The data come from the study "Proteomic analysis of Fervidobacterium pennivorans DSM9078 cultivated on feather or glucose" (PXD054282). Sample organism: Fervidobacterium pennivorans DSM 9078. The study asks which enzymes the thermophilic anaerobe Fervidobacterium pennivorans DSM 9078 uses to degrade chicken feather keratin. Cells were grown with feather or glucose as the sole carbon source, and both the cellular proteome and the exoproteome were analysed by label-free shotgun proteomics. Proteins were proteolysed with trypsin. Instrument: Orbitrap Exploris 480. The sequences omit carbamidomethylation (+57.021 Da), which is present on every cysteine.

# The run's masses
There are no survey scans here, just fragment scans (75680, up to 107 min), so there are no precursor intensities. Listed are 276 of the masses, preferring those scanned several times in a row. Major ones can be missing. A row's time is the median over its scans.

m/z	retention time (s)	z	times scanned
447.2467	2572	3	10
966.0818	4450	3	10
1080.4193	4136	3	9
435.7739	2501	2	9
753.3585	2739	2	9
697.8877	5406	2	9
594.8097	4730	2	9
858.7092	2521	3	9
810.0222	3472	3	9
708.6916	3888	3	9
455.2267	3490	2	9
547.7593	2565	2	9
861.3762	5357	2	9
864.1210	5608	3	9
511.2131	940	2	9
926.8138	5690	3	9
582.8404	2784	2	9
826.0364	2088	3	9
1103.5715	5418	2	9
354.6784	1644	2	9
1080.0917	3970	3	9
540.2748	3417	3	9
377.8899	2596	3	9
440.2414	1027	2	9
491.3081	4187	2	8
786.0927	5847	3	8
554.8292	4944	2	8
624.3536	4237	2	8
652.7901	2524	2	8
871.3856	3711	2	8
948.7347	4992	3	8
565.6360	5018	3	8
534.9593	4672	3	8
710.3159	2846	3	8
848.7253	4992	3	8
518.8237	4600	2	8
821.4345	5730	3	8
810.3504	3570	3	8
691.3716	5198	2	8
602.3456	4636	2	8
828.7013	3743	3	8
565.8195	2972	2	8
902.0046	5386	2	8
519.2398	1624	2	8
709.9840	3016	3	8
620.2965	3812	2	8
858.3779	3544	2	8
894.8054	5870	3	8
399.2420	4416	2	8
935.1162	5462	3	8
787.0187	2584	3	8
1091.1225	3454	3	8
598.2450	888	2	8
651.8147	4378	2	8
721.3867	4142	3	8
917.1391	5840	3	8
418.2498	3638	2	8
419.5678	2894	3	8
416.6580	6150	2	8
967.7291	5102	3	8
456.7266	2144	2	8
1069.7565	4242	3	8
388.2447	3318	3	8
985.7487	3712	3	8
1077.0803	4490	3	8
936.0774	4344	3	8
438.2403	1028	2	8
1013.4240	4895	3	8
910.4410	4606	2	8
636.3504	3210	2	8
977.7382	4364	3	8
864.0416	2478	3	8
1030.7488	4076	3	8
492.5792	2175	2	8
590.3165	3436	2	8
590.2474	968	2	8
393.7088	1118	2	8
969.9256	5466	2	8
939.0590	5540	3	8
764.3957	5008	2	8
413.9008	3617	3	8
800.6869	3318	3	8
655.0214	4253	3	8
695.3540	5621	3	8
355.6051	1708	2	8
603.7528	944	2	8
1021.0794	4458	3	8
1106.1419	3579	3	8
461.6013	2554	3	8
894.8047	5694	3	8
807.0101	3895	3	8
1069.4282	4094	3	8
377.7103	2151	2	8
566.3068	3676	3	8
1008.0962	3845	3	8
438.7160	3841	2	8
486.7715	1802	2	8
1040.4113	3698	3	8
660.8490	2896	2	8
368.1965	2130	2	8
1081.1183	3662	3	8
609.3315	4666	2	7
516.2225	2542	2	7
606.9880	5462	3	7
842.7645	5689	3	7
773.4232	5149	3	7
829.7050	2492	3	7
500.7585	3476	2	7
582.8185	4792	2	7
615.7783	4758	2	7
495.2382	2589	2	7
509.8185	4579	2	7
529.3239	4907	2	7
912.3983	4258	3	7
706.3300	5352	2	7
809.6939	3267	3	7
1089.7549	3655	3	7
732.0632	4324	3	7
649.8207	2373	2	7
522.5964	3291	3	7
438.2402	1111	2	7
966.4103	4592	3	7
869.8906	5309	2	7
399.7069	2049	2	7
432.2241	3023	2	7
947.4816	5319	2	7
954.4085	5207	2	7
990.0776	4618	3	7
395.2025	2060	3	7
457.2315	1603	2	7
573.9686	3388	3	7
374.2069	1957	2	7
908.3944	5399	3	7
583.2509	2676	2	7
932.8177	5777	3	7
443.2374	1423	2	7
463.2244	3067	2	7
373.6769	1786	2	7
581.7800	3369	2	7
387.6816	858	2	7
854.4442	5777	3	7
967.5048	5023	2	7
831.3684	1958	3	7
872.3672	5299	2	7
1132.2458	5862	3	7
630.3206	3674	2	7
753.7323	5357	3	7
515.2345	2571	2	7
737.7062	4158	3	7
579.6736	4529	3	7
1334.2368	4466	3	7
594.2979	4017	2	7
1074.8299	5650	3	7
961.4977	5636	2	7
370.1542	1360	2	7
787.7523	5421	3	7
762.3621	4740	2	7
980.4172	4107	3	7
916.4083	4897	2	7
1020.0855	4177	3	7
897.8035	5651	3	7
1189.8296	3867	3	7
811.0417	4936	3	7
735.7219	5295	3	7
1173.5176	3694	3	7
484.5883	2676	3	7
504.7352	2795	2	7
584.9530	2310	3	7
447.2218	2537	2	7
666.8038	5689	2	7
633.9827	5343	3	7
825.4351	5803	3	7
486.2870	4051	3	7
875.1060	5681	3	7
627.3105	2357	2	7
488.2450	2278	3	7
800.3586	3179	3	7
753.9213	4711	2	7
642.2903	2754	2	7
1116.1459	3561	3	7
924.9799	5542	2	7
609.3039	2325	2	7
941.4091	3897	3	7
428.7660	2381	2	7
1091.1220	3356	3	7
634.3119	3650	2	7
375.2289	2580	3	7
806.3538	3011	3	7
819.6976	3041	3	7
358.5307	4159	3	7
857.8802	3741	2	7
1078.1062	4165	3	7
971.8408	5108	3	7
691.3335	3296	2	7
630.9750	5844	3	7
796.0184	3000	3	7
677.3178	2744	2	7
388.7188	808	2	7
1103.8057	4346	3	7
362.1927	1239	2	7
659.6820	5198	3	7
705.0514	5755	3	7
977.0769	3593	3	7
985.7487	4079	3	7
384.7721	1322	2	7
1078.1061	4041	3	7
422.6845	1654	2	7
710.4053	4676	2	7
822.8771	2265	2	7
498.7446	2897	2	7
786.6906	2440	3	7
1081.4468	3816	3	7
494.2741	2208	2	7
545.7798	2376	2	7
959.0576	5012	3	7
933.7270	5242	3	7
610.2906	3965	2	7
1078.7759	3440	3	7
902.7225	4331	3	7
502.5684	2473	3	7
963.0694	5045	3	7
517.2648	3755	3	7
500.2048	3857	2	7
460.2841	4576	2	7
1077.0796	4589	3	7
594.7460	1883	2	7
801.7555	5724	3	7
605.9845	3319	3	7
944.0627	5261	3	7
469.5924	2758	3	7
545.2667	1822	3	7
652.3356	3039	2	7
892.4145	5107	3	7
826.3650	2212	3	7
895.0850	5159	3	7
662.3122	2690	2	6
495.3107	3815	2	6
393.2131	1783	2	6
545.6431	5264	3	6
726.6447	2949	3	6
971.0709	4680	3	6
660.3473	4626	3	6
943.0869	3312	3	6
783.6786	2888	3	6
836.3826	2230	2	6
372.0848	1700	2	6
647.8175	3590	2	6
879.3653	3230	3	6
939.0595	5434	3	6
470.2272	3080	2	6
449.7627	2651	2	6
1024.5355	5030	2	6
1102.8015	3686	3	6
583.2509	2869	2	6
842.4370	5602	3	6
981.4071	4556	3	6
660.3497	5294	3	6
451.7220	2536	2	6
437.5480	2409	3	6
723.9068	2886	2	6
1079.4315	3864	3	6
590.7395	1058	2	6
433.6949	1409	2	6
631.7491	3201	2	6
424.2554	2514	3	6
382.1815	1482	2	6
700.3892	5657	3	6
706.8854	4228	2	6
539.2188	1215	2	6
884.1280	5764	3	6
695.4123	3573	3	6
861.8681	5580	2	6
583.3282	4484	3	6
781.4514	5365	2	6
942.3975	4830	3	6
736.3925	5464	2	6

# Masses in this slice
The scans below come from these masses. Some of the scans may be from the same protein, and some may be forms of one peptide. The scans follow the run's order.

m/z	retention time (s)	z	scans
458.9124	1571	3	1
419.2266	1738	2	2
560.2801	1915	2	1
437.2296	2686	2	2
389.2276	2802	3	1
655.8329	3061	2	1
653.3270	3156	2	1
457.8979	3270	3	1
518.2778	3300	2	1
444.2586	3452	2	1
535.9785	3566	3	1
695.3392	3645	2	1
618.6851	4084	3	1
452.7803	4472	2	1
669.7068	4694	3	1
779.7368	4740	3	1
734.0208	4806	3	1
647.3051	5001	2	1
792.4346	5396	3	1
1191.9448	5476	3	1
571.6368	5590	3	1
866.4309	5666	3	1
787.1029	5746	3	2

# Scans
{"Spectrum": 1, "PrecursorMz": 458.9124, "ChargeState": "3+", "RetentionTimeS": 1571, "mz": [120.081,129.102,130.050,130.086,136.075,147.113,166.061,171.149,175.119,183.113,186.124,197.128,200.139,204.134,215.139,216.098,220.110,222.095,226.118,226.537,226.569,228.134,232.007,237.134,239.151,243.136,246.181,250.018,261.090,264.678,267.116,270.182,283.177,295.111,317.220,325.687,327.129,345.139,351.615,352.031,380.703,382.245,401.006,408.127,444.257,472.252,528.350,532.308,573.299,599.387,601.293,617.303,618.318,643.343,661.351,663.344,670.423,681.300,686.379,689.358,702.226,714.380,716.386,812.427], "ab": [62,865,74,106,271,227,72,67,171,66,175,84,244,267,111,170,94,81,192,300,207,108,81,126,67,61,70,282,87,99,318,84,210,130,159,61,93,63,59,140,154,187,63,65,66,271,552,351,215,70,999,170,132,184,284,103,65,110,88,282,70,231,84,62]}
Hits:
  VRSEELETNLGK (confidence 99%)
From: Chemotaxis signal transduction protein (Ferpe_0478, H9UAS4)
Peak assignments: 120.081: b2-NH3^2+ | 129.102: y1-H2O | 130.086: y1-NH3 | 147.113: y1 | 186.124: y2-H2O | 204.134: y2 | 239.151: b2-NH3 | 317.220: y3 | 327.129: int(ETN-H2O) | 345.139: int(ETN) | 444.257: a4 | 472.252: b4 | 532.308: y5 | 573.299: a5 | 601.293: b5 | 643.343: y6-H2O | 661.351: y6 | 686.379: a6 | 714.380: b6
Likely also present: MYMEM[+15.9949]AAPGKVK (3+), giving 246.181: y2 | 295.111: b2 | 528.350: y5 | 599.387: y6 | 670.423: y7 | 702.226: b5

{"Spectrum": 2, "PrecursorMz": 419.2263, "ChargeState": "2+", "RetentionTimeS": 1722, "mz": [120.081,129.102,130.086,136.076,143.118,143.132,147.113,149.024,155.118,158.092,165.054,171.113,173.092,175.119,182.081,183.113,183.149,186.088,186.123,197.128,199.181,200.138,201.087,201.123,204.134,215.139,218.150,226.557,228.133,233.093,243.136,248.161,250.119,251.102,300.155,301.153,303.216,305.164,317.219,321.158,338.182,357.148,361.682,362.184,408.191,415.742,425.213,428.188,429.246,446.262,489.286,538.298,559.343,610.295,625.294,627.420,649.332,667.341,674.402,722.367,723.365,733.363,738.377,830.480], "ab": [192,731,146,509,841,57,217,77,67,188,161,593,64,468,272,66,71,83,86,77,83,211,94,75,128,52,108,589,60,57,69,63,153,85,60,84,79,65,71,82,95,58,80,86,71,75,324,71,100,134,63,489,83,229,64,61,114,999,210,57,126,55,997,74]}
Hits:
  VAELSYR (confidence 99%)
From: Domain HDIG-containing protein (Ferpe_1379, H9UD61)
Peak assignments: 136.076: imm(Y) | 143.118: a2 | 158.092: y1-NH3 | 171.113: b2 | 173.092: int(AE-CO) | 175.119: y1 | 183.113: int(LS-H2O) | 201.087: int(AE) | 201.123: int(LS) | 215.139: int(EL-CO) | 233.093: int(SY-H2O) | 243.136: int(EL) | 251.102: int(SY) | 300.155: b3 | 321.158: y2-NH3 | 338.182: y2 | 408.191: y3-NH3 | 425.213: y3 | 538.298: y4 | 649.332: y5-H2O | 667.341: y5 | 738.377: y6

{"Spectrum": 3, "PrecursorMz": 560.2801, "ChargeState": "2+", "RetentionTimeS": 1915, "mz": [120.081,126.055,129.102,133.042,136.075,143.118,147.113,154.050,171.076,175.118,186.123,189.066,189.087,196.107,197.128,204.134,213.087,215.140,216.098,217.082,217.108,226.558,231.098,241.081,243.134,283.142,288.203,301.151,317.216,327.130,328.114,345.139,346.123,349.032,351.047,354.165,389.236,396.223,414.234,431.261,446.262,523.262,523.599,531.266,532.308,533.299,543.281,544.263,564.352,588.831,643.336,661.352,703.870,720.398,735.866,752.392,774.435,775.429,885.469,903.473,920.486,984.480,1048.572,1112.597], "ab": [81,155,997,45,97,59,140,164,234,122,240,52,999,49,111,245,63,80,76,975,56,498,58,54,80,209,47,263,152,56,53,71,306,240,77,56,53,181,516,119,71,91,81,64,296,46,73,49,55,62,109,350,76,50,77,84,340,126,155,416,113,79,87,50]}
Compared with scan 1, the neutral mass is about 255.17 Da lighter. Shared peaks include scan 1's y1, y2, y3, y5 and y6. Moved by the same mass: scan 1's b4 to 217.082 (b2 here), b5 to 346.123 (b3 here).
Hits:
  SEELETNLGK (confidence 99%)
From: Chemotaxis signal transduction protein (Ferpe_0478, H9UAS4)
Peak assignments: 129.102: y1-H2O | 147.113: y1 | 186.123: y2-H2O | 189.087: a2 | 204.134: y2 | 213.087: int(ET-H2O) | 215.140: int(EL-CO) | 216.098: int(TN) | 217.082: b2 | 231.098: int(ET) | 243.134: int(EL) | 317.216: y3 | 327.130: int(ETN-H2O) | 328.114: b3-H2O | 345.139: int(ETN) | 346.123: b3 | 414.234: y4-NH3 | 431.261: y4 | 532.308: y5 | 643.336: y6-H2O | 661.352: y6 | 774.435: y7 | 885.469: y8-H2O | 903.473: y8

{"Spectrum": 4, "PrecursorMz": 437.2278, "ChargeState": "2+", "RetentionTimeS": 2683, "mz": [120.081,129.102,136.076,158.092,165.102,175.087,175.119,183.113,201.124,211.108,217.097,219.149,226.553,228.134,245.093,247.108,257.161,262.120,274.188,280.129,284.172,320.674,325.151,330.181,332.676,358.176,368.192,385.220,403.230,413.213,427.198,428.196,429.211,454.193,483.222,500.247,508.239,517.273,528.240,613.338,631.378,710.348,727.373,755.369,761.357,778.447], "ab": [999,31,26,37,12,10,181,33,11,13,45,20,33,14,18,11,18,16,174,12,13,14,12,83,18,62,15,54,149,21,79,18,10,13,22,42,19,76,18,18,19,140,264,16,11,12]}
Hits: no peptide assigned

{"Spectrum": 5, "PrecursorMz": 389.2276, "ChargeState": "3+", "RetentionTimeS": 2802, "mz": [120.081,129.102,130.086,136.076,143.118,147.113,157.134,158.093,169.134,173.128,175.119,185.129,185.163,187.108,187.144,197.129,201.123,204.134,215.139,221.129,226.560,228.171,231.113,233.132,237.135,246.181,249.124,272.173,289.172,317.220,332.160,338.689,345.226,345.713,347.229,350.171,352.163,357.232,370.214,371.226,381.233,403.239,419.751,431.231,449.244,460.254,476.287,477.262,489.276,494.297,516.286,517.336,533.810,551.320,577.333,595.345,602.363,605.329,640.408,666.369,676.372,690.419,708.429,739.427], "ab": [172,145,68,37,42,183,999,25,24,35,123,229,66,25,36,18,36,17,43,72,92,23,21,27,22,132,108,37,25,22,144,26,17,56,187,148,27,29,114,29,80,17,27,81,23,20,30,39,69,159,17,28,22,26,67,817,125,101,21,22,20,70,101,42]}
Hits:
  VIDVHINSLR (confidence 90%)
From: Response regulator with CheY-like receiver domain and winged-helix DNA-binding domain (Ferpe_1799, H9UEA9)
Peak assignments: 158.093: y1-NH3 | 175.119: y1 | 185.163: a2 | 370.214: y6^2+ | 419.751: y7^2+ | 431.231: b8-NH3^2+ | 477.262: y8^2+ | 489.276: y4 | 533.810: y9^2+ | 602.363: y5 | 739.427: y6

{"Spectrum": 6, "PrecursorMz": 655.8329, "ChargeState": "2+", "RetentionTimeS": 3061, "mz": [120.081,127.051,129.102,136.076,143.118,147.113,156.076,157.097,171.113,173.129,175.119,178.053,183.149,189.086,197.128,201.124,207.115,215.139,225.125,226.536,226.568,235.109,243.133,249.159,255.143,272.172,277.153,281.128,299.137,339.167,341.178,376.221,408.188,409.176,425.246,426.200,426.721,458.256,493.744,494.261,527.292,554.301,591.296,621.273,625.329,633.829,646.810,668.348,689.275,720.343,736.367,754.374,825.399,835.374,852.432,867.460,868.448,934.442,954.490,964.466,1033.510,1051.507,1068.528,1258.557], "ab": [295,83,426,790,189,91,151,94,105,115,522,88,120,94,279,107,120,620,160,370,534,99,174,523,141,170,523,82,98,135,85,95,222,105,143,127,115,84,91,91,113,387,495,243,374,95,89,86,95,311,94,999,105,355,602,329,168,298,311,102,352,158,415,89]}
Hits:
  ELNSLETSYVR (confidence 99%)
From: Domain HDIG-containing protein (Ferpe_1379, H9UD61)
Peak assignments: 136.076: imm(Y) | 175.119: y1 | 215.139: a2 | 225.125: b2-H2O | 243.133: b2 | 339.167: b3-H2O | 426.200: b4-H2O | 625.329: y5 | 736.367: y6-H2O | 754.374: y6 | 867.460: y7 | 954.490: y8 | 1051.507: y9-NH3 | 1068.528: y9

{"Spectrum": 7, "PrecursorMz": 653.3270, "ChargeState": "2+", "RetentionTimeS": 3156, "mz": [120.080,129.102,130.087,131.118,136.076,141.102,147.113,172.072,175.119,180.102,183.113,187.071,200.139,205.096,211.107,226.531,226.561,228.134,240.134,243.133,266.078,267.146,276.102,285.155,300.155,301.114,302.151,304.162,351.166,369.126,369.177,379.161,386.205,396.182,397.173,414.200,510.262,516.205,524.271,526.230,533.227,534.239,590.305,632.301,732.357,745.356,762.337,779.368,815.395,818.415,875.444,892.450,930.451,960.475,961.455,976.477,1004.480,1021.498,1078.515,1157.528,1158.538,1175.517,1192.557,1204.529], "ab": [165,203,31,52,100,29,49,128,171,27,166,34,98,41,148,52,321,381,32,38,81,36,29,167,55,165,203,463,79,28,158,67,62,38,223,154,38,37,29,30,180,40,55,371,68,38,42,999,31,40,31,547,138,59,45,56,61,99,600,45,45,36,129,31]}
Hits:
  LNGEIFVNDER (confidence 99%)
From: Domain HDIG-containing protein (Ferpe_1379, H9UD61)
Peak assignments: 120.080: imm(F) | 172.072: int(NG) | 175.119: y1 | 187.071: int(GE) | 200.139: a2 | 211.107: b2-NH3 | 228.134: b2 | 243.133: int(EI) | 267.146: b3-H2O | 285.155: b3 | 300.155: int(GEI) | 301.114: int(NGE) | 304.162: y2 | 386.205: a4 | 396.182: b4-H2O | 397.173: b4-NH3 | 414.200: b4 | 516.205: y4-NH3 | 533.227: y4 | 632.301: y5 | 762.337: y6-NH3 | 779.368: y6 | 892.450: y7 | 1021.498: y8 | 1078.515: y9 | 1192.557: y10

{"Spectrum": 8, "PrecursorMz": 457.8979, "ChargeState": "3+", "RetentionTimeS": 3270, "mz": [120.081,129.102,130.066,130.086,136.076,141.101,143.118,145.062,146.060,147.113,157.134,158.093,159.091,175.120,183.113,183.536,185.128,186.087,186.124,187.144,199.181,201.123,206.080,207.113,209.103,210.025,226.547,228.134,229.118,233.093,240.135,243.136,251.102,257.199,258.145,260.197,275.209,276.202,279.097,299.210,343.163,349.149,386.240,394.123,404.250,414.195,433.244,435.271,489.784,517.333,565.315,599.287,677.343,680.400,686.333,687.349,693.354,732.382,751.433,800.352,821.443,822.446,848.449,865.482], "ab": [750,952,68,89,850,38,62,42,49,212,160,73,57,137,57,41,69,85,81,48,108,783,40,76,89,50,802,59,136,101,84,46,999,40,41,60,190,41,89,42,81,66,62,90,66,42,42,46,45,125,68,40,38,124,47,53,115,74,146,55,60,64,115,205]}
Hits:
  DYDINAYIEKK (confidence 99%)
From: Domain HDIG-containing protein (Ferpe_1379, H9UD61)
Peak assignments: 129.102: y1-H2O | 130.086: y1-NH3 | 136.076: imm(Y) | 147.113: y1 | 251.102: a2 | 257.199: y2-H2O | 275.209: y2 | 279.097: b2 | 343.163: int(DIN) | 349.149: int(NAY) | 386.240: y3-H2O | 394.123: b3 | 404.250: y3 | 414.195: int(DINA) | 433.244: y7^2+ | 489.784: y8^2+ | 517.333: y4 | 680.400: y5 | 751.433: y6 | 848.449: y7-NH3 | 865.482: y7

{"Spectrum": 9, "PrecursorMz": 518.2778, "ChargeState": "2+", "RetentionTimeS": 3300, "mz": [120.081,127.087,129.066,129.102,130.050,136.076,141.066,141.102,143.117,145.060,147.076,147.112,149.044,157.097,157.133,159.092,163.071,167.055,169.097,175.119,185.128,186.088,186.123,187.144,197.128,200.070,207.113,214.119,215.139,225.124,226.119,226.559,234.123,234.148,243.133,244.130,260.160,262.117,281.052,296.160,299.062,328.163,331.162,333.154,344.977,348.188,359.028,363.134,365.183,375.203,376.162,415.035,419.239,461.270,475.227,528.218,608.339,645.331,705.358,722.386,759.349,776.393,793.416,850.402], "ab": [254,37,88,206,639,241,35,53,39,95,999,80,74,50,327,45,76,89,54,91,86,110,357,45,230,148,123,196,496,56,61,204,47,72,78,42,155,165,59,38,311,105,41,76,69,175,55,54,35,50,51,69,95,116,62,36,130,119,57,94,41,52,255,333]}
Hits:
  EIANFLNSK (confidence 99%)
From: Pyroglutamyl-peptidase I (Ferpe_1124, H9UCI2)
Peak assignments: 120.081: imm(F) | 129.102: y1-H2O | 147.112: y1 | 215.139: a2 | 225.124: b2-H2O | 234.148: y2 | 243.133: b2 | 296.160: b3-H2O | 331.162: y3-NH3 | 333.154: int(ANF) | 348.188: y3 | 375.203: int(NFL) | 461.270: y4 | 608.339: y5 | 705.358: y6-NH3 | 722.386: y6 | 776.393: y7-NH3 | 793.416: y7

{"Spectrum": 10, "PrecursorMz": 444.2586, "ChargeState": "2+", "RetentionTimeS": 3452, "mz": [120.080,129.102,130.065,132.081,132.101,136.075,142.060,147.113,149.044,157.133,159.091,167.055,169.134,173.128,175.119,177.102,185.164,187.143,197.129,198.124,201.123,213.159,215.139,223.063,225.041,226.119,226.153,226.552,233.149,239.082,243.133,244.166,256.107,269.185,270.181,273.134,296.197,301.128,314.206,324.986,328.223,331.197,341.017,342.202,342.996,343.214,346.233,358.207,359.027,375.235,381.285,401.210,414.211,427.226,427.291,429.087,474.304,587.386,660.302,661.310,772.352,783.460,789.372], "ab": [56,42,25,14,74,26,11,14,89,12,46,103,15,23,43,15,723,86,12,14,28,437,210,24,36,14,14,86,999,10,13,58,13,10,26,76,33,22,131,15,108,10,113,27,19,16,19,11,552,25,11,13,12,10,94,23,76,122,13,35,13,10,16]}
Hits:
  NWIVTVR (confidence 85%)
From: Response regulator with CheY-like receiver domain and winged-helix DNA-binding domain (Ferpe_1799, H9UEA9)
Peak assignments: 159.091: imm(W) | 175.119: y1 | 273.134: a2 | 301.128: b2 | 358.207: y3-NH3 | 375.235: y3 | 414.211: b3 | 474.304: y4 | 587.386: y5

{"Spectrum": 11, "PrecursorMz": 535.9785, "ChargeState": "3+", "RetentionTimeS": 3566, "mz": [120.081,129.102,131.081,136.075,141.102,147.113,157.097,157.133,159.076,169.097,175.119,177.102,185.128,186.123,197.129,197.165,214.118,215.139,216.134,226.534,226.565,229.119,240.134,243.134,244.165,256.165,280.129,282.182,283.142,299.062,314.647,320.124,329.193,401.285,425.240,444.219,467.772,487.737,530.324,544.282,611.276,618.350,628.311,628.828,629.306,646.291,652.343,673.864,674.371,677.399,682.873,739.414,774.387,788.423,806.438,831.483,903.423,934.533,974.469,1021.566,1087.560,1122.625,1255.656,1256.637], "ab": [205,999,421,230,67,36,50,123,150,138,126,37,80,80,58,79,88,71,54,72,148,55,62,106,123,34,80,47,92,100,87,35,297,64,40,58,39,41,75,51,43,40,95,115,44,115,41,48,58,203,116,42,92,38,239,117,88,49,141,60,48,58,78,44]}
Hits:
  KIELTSKEFEILR (confidence 99%)
From: Response regulator with CheY-like receiver domain and winged-helix DNA-binding domain (Ferpe_1799, H9UEA9)
Peak assignments: 120.081: imm(F) | 175.119: y1 | 401.285: y3 | 467.772: y7^2+ | 530.324: y4 | 618.350: y10^2+ | 673.864: y11-H2O^2+ | 674.371: y11-H2O^2+ 13C | 677.399: y5 | 682.873: y11^2+ | 739.414: y12^2+ | 788.423: y6-H2O | 806.438: y6 | 934.533: y7 | 1021.566: y8

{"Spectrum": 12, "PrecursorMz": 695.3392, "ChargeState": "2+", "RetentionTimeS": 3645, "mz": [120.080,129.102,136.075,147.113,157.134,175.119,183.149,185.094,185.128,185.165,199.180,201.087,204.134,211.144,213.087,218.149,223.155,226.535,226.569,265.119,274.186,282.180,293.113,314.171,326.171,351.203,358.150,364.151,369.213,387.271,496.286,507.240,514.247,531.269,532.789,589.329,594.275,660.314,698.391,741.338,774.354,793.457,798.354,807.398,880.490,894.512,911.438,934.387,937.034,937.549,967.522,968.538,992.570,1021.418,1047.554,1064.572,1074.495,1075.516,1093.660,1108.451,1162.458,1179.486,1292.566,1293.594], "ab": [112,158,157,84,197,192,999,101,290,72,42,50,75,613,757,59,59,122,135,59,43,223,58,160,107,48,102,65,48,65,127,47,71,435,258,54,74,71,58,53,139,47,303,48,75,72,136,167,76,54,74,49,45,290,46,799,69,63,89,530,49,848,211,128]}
Hits:
  LAEYLGFSSSDAK selected as M+2 (confidence 90%)
From: Domain HDIG-containing protein (Ferpe_1379, H9UD61)
Peak assignments: 120.080: imm(F) | 129.102: y1-H2O | 136.075: imm(Y) | 147.113: y1 | 157.134: a2 | 185.128: b2 | 218.149: y2 | 314.171: b3 | 507.240: y5 | 594.275: y6 | 741.338: y7 | 798.354: y8 | 911.438: y9 | 1074.495: y10

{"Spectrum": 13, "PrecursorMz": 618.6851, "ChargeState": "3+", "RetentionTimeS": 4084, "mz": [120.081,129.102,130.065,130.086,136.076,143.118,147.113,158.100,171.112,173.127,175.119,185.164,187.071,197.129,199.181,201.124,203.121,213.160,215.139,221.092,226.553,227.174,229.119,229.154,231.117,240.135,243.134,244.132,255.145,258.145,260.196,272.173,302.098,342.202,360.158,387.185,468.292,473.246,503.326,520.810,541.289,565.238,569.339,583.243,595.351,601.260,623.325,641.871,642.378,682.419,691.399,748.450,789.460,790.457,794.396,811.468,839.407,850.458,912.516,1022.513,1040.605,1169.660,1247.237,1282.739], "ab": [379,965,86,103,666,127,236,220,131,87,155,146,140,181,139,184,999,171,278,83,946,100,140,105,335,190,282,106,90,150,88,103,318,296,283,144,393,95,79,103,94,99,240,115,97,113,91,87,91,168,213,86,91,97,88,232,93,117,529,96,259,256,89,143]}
Hits:
  MVEIVIEKTEITPVPR (confidence 99%)
From: Chemotaxis signal transduction protein (Ferpe_0478, H9UAS4)
Peak assignments: 175.119: y1 | 203.121: a2 | 231.117: b2 | 255.145: y2-NH3 | 272.173: y2 | 342.202: int(VEI) | 360.158: b3 | 468.292: y4 | 473.246: b4 | 520.810: y9^2+ | 569.339: y5 | 641.871: y11^2+ | 642.378: y11^2+ 13C | 682.419: y6 | 691.399: y12^2+ | 811.468: y7 | 912.516: y8 | 1040.605: y9 | 1169.660: y10 | 1282.739: y11

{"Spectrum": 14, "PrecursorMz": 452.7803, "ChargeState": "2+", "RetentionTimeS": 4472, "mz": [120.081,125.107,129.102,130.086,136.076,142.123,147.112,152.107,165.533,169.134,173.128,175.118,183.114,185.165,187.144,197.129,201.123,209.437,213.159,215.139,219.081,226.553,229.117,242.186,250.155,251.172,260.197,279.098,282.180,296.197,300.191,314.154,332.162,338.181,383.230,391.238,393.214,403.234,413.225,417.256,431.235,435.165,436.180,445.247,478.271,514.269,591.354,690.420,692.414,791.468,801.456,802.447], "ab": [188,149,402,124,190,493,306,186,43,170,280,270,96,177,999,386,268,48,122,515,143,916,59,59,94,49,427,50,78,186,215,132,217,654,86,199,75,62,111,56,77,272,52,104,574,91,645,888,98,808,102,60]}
Hits:
  LTVLSMLK (confidence 99%)
From: Domain HDIG-containing protein (Ferpe_1379, H9UD61)
Peak assignments: 129.102: y1-H2O | 130.086: y1-NH3 | 147.112: y1 | 173.128: int(TV-CO) | 183.114: int(TV-H2O) | 185.165: int(VL-CO) | 187.144: a2 | 197.129: b2-H2O | 201.123: int(TV) | 213.159: int(VL) | 215.139: b2 | 219.081: int(SM) | 242.186: y2-H2O | 260.197: y2 | 282.180: int(VLS-H2O) | 296.197: b3-H2O | 300.191: int(VLS) | 314.154: int(LSM-H2O) | 332.162: int(LSM) | 391.238: y3 | 431.235: int(VLSM) | 445.247: int(LSML) | 478.271: y4 | 591.354: y5 | 690.420: y6 | 791.468: y7

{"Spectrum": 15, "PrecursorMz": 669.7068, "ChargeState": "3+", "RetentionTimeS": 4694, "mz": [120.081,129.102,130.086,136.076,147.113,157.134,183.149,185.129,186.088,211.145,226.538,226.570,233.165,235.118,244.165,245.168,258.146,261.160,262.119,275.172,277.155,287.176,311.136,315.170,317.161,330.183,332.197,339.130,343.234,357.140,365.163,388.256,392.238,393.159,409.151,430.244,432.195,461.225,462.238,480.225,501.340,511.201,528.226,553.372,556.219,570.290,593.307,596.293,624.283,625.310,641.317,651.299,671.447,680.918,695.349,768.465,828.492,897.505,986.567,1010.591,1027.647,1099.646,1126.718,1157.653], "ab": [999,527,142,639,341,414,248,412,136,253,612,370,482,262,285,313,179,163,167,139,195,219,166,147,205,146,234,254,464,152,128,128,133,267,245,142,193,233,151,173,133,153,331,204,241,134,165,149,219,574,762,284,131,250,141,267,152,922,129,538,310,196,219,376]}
Hits: not identified

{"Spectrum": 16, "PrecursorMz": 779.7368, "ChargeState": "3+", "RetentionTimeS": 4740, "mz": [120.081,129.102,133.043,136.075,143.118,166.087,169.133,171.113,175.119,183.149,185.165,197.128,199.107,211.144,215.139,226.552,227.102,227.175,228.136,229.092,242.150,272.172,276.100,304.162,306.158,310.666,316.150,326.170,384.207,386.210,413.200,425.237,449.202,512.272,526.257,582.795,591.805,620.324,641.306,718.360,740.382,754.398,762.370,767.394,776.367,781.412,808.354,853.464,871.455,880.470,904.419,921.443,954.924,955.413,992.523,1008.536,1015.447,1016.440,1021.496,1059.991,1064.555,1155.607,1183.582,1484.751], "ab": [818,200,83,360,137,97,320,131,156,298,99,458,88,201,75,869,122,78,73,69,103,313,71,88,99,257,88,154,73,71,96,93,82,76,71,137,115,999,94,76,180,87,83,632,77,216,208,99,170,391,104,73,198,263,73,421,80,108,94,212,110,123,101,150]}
Hits:
  VPVESVEIGGNTFQIFPHNPR (confidence 99%)
From: Probable endonuclease 4 (nfo, H9UBC1)
Peak assignments: 120.081: imm(F) | 143.118: int(IG-CO) | 169.133: a2 | 171.113: int(IG) | 175.119: y1 | 197.128: b2 | 228.136: int(IGG) | 229.092: int(GGN) | 242.150: int(QI) | 272.172: y2 | 310.666: y5^2+ | 316.150: int(VES) | 326.170: int(PVE) | 384.207: y6^2+ | 386.210: y3 | 413.200: int(PVES) | 425.237: b4 | 512.272: b5 | 620.324: y5 | 740.382: b7 | 767.394: y6 | 853.464: b8 | 880.470: y7 | 1008.536: y8 | 1021.496: y18^2+ | 1155.607: y9 | 1484.751: y13

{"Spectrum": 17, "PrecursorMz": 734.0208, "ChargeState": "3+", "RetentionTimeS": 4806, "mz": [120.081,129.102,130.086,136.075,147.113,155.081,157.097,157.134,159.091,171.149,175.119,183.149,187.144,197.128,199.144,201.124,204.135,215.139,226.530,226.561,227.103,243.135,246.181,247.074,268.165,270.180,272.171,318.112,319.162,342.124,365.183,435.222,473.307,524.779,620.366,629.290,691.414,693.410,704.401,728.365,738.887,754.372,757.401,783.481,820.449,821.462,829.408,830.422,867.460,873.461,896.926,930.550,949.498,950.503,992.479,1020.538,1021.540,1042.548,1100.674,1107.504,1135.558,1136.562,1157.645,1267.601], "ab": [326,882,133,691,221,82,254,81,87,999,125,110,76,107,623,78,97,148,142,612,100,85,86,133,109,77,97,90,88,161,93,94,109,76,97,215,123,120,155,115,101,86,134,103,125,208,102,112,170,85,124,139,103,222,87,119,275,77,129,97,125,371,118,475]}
Hits:
  YGKLEIYPEDYTVFYDGK (confidence 99%)
From: Response regulator with CheY-like receiver domain and winged-helix DNA-binding domain (Ferpe_1799, H9UEA9)
Peak assignments: 120.081: imm(F) | 129.102: y1-H2O | 130.086: y1-NH3 | 136.075: imm(Y) | 147.113: y1 | 204.135: y2 | 319.162: y3 | 629.290: y5 | 704.401: b6 | 728.365: y6 | 829.408: y7 | 867.460: b7 | 992.479: y8 | 1107.504: y9
Likely also present: VVMDAEEAFNIVK (2+), giving 199.144: b2 | 246.181: y2 | 473.307: y4 | 691.414: y6 | 949.498: y8 | 1020.538: y9 | 1135.558: y10

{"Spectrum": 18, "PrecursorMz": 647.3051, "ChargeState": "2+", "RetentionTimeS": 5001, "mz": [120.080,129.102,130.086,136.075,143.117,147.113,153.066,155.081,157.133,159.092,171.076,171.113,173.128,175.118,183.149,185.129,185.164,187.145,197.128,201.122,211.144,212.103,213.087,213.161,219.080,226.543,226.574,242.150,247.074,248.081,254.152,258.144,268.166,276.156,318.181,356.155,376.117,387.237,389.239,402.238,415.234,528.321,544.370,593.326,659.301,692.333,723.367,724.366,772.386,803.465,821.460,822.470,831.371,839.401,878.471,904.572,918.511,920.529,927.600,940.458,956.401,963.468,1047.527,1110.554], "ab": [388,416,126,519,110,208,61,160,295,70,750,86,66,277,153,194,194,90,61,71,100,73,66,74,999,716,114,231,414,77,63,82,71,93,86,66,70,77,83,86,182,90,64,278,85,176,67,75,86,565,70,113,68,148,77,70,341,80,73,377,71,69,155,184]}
Hits:
  DMEDPIGFIEK (confidence 99%)
From: Orotidine 5'-phosphate decarboxylase (Ferpe_0841, H9UBR4)
Peak assignments: 120.080: imm(F) | 129.102: y1-H2O | 130.086: y1-NH3 | 147.113: y1 | 219.080: a2 | 247.074: b2 | 248.081: b2 13C | 258.144: y2-H2O | 268.166: int(PIG) | 276.156: y2 | 318.181: int(IGF) | 376.117: b3 | 389.239: y3 | 402.238: y7^2+ | 415.234: int(PIGF) | 528.321: int(PIGFI) | 593.326: y5 | 803.465: y7 | 1047.527: y9

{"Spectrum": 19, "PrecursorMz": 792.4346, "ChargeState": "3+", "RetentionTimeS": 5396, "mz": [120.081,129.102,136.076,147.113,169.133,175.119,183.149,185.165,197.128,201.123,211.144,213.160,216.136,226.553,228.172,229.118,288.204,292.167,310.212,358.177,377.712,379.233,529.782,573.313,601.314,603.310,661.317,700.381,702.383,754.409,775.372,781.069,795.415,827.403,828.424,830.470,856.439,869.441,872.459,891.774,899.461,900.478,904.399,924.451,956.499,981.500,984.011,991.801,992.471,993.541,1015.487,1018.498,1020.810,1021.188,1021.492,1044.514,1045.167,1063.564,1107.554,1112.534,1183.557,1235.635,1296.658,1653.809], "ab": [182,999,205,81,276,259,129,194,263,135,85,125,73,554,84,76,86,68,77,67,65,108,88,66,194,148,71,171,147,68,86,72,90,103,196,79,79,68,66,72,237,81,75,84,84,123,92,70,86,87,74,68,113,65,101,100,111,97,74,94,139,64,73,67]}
Hits:
  IVPVISLPM[+15.9949]LLANESNTEYKK (confidence 90%)
From: Chemotaxis signal transduction protein (Ferpe_0478, H9UAS4)
Peak assignments: 129.102: y1-H2O | 136.076: imm(Y) | 147.113: y1 | 185.165: a2 | 213.160: b2 | 310.212: b3 | 795.415: y14-CH4SO^2+ | 827.403: y14^2+ | 869.441: y7 | 984.011: y17^2+ | 1112.534: y9 | 1183.557: y10 | 1296.658: y11 | 1653.809: y14

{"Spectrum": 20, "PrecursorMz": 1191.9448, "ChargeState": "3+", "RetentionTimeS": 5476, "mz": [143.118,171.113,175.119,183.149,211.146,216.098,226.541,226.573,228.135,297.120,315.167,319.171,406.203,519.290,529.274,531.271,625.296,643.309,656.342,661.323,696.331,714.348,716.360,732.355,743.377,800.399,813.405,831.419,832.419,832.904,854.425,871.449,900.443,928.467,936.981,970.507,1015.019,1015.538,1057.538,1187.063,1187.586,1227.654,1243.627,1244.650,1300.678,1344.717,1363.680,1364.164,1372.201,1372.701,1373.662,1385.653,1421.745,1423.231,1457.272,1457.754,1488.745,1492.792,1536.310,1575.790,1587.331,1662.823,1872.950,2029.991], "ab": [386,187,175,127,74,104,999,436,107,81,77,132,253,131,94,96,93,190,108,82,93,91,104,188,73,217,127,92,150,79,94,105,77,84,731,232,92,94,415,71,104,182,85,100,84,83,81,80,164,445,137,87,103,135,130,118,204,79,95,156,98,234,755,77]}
Hits: no peptide assigned

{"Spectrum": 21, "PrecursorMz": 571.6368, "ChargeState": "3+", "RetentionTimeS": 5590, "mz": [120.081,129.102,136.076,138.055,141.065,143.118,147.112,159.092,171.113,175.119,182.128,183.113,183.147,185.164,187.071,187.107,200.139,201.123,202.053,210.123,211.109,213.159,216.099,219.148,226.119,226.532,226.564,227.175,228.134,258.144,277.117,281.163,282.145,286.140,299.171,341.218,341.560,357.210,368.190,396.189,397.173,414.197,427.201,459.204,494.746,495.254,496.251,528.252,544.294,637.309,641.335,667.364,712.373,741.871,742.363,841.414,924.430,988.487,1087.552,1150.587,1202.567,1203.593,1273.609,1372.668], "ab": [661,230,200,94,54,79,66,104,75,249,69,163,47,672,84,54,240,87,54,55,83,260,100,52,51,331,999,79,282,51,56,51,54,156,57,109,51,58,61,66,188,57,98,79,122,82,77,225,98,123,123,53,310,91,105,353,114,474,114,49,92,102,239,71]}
Hits:
  IVQVADVFEALTHDR (confidence 99%)
From: Domain HDIG-containing protein (Ferpe_1379, H9UD61)
Peak assignments: 120.081: imm(F) | 143.118: int(VA-CO) | 171.113: int(VA) | 175.119: y1 | 185.164: a2 | 187.071: int(AD) | 200.139: int(VQ-CO) | 213.159: b2 | 228.134: int(VQ) | 277.117: int(FE) | 286.140: int(VAD) | 299.171: int(QVA) | 341.218: b3 | 414.197: int(QVAD) | 427.201: y3 | 494.746: y8^2+ | 528.252: y4 | 637.309: y11^2+ | 641.335: y5 | 712.373: y6 | 741.871: y13-H2O^2+ | 742.363: y13-NH3^2+ | 841.414: y7 | 988.487: y8 | 1087.552: y9 | 1202.567: y10 | 1273.609: y11 | 1372.668: y12

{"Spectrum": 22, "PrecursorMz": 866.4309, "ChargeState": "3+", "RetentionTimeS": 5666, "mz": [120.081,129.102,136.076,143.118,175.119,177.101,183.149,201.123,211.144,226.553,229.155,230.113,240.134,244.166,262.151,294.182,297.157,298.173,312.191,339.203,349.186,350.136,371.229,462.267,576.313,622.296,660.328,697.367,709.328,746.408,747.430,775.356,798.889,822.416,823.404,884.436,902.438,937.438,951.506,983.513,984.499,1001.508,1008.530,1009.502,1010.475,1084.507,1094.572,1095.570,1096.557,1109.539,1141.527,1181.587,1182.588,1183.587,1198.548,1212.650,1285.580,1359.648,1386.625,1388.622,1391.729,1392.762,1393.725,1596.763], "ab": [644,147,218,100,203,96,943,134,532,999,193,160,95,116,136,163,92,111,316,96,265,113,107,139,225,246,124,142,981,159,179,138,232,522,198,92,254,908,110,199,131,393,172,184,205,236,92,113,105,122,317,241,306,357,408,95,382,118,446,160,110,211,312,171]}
Hits: unassigned

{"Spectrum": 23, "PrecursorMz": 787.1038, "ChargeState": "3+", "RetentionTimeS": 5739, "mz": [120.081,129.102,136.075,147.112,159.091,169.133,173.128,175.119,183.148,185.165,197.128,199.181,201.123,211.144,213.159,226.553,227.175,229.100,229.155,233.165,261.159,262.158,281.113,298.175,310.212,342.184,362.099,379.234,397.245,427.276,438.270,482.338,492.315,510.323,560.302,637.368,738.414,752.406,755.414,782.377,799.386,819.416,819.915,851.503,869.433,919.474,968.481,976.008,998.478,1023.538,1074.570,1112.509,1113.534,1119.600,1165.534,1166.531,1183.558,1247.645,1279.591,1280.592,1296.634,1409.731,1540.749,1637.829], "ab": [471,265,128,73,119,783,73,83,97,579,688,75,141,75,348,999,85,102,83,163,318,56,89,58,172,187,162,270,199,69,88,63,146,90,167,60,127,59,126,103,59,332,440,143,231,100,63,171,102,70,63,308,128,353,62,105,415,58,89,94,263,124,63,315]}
Against scan 19, the neutral mass is about 15.99 Da lighter. The peaks in common include that scan's b2, b3, y1, y7, y9, y10 and y11. Shifted by that mass, divided by the ion's charge: that scan's y14 to 1637.829, y14^2+ to 819.416, y17^2+ to 976.008.
Hits:
  IVPVISLPMLLANESNTEYKK (confidence 99%)
From: Chemotaxis signal transduction protein (Ferpe_0478, H9UAS4)
Peak assignments: 129.102: y1-H2O | 136.075: imm(Y) | 147.112: y1 | 185.165: a2 | 213.159: b2 | 298.175: int(SLP) | 310.212: b3 | 342.184: int(LPM) | 397.245: int(PVIS) | 438.270: y3 | 819.416: y14^2+ | 819.915: y14^2+ 13C | 869.433: y7 | 919.474: y16^2+ | 976.008: y17^2+ | 998.478: y8 | 1112.509: y9 | 1165.534: y10-H2O | 1166.531: y10-NH3 | 1183.558: y10 | 1296.634: y11 | 1409.731: y12 | 1540.749: y13 | 1637.829: y14

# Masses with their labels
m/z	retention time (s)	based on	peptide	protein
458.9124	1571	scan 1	VRSEELETNLGK	Chemotaxis signal transduction protein (H9UAS4)
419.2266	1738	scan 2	VAELSYR	Domain HDIG-containing protein (H9UD61)
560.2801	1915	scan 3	SEELETNLGK	Chemotaxis signal transduction protein (H9UAS4)
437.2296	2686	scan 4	not assigned	-
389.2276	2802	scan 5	VIDVHINSLR	Response regulator with CheY-like receiver domain and winged-helix DNA-binding domain (H9UEA9)
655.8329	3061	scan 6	ELNSLETSYVR	Domain HDIG-containing protein (H9UD61)
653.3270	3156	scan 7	LNGEIFVNDER	Domain HDIG-containing protein (H9UD61)
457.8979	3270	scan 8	DYDINAYIEKK	Domain HDIG-containing protein (H9UD61)
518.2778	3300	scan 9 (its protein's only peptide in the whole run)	EIANFLNSK	Pyroglutamyl-peptidase I (H9UCI2) (rests on one peptide)
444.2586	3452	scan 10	NWIVTVR	Response regulator with CheY-like receiver domain and winged-helix DNA-binding domain (H9UEA9)
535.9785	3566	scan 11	KIELTSKEFEILR	Response regulator with CheY-like receiver domain and winged-helix DNA-binding domain (H9UEA9)
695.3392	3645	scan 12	LAEYLGFSSSDAK selected as M+2	Domain HDIG-containing protein (H9UD61)
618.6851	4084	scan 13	MVEIVIEKTEITPVPR	Chemotaxis signal transduction protein (H9UAS4)
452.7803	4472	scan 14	LTVLSMLK	Domain HDIG-containing protein (H9UD61)
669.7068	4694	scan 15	not assigned	-
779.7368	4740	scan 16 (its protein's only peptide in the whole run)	VPVESVEIGGNTFQIFPHNPR	nfo (rests on one peptide)
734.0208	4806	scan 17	YGKLEIYPEDYTVFYDGK	Response regulator with CheY-like receiver domain and winged-helix DNA-binding domain (H9UEA9)
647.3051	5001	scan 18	DMEDPIGFIEK	Orotidine 5'-phosphate decarboxylase (H9UBR4)
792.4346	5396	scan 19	IVPVISLPM[+15.9949]LLANESNTEYKK	Chemotaxis signal transduction protein (H9UAS4)
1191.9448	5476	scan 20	not assigned	-
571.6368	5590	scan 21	IVQVADVFEALTHDR	Domain HDIG-containing protein (H9UD61)
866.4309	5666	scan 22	not assigned	-
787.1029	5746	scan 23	IVPVISLPMLLANESNTEYKK	Chemotaxis signal transduction protein (H9UAS4)

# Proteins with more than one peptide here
- Scans 1, 3, 13, 19 and 23: 4 peptides of Chemotaxis signal transduction protein (Ferpe_0478, H9UAS4). These scans cover residues 34-49, 64-84 and 108-119 of its 156 residues.
- Scans 2, 6, 7, 8, 12, 14 and 21: 7 peptides of Domain HDIG-containing protein (Ferpe_1379, H9UD61). These scans cover residues 104-114, 123-130, 181-191, 227-237, 281-300 and 388-402 of its 452 residues.
- Scans 5, 10, 11 and 17: 4 peptides of Response regulator with CheY-like receiver domain and winged-helix DNA-binding domain (Ferpe_1799, H9UEA9). These scans cover residues 128-158, 188-197 and 203-209 of its 231 residues.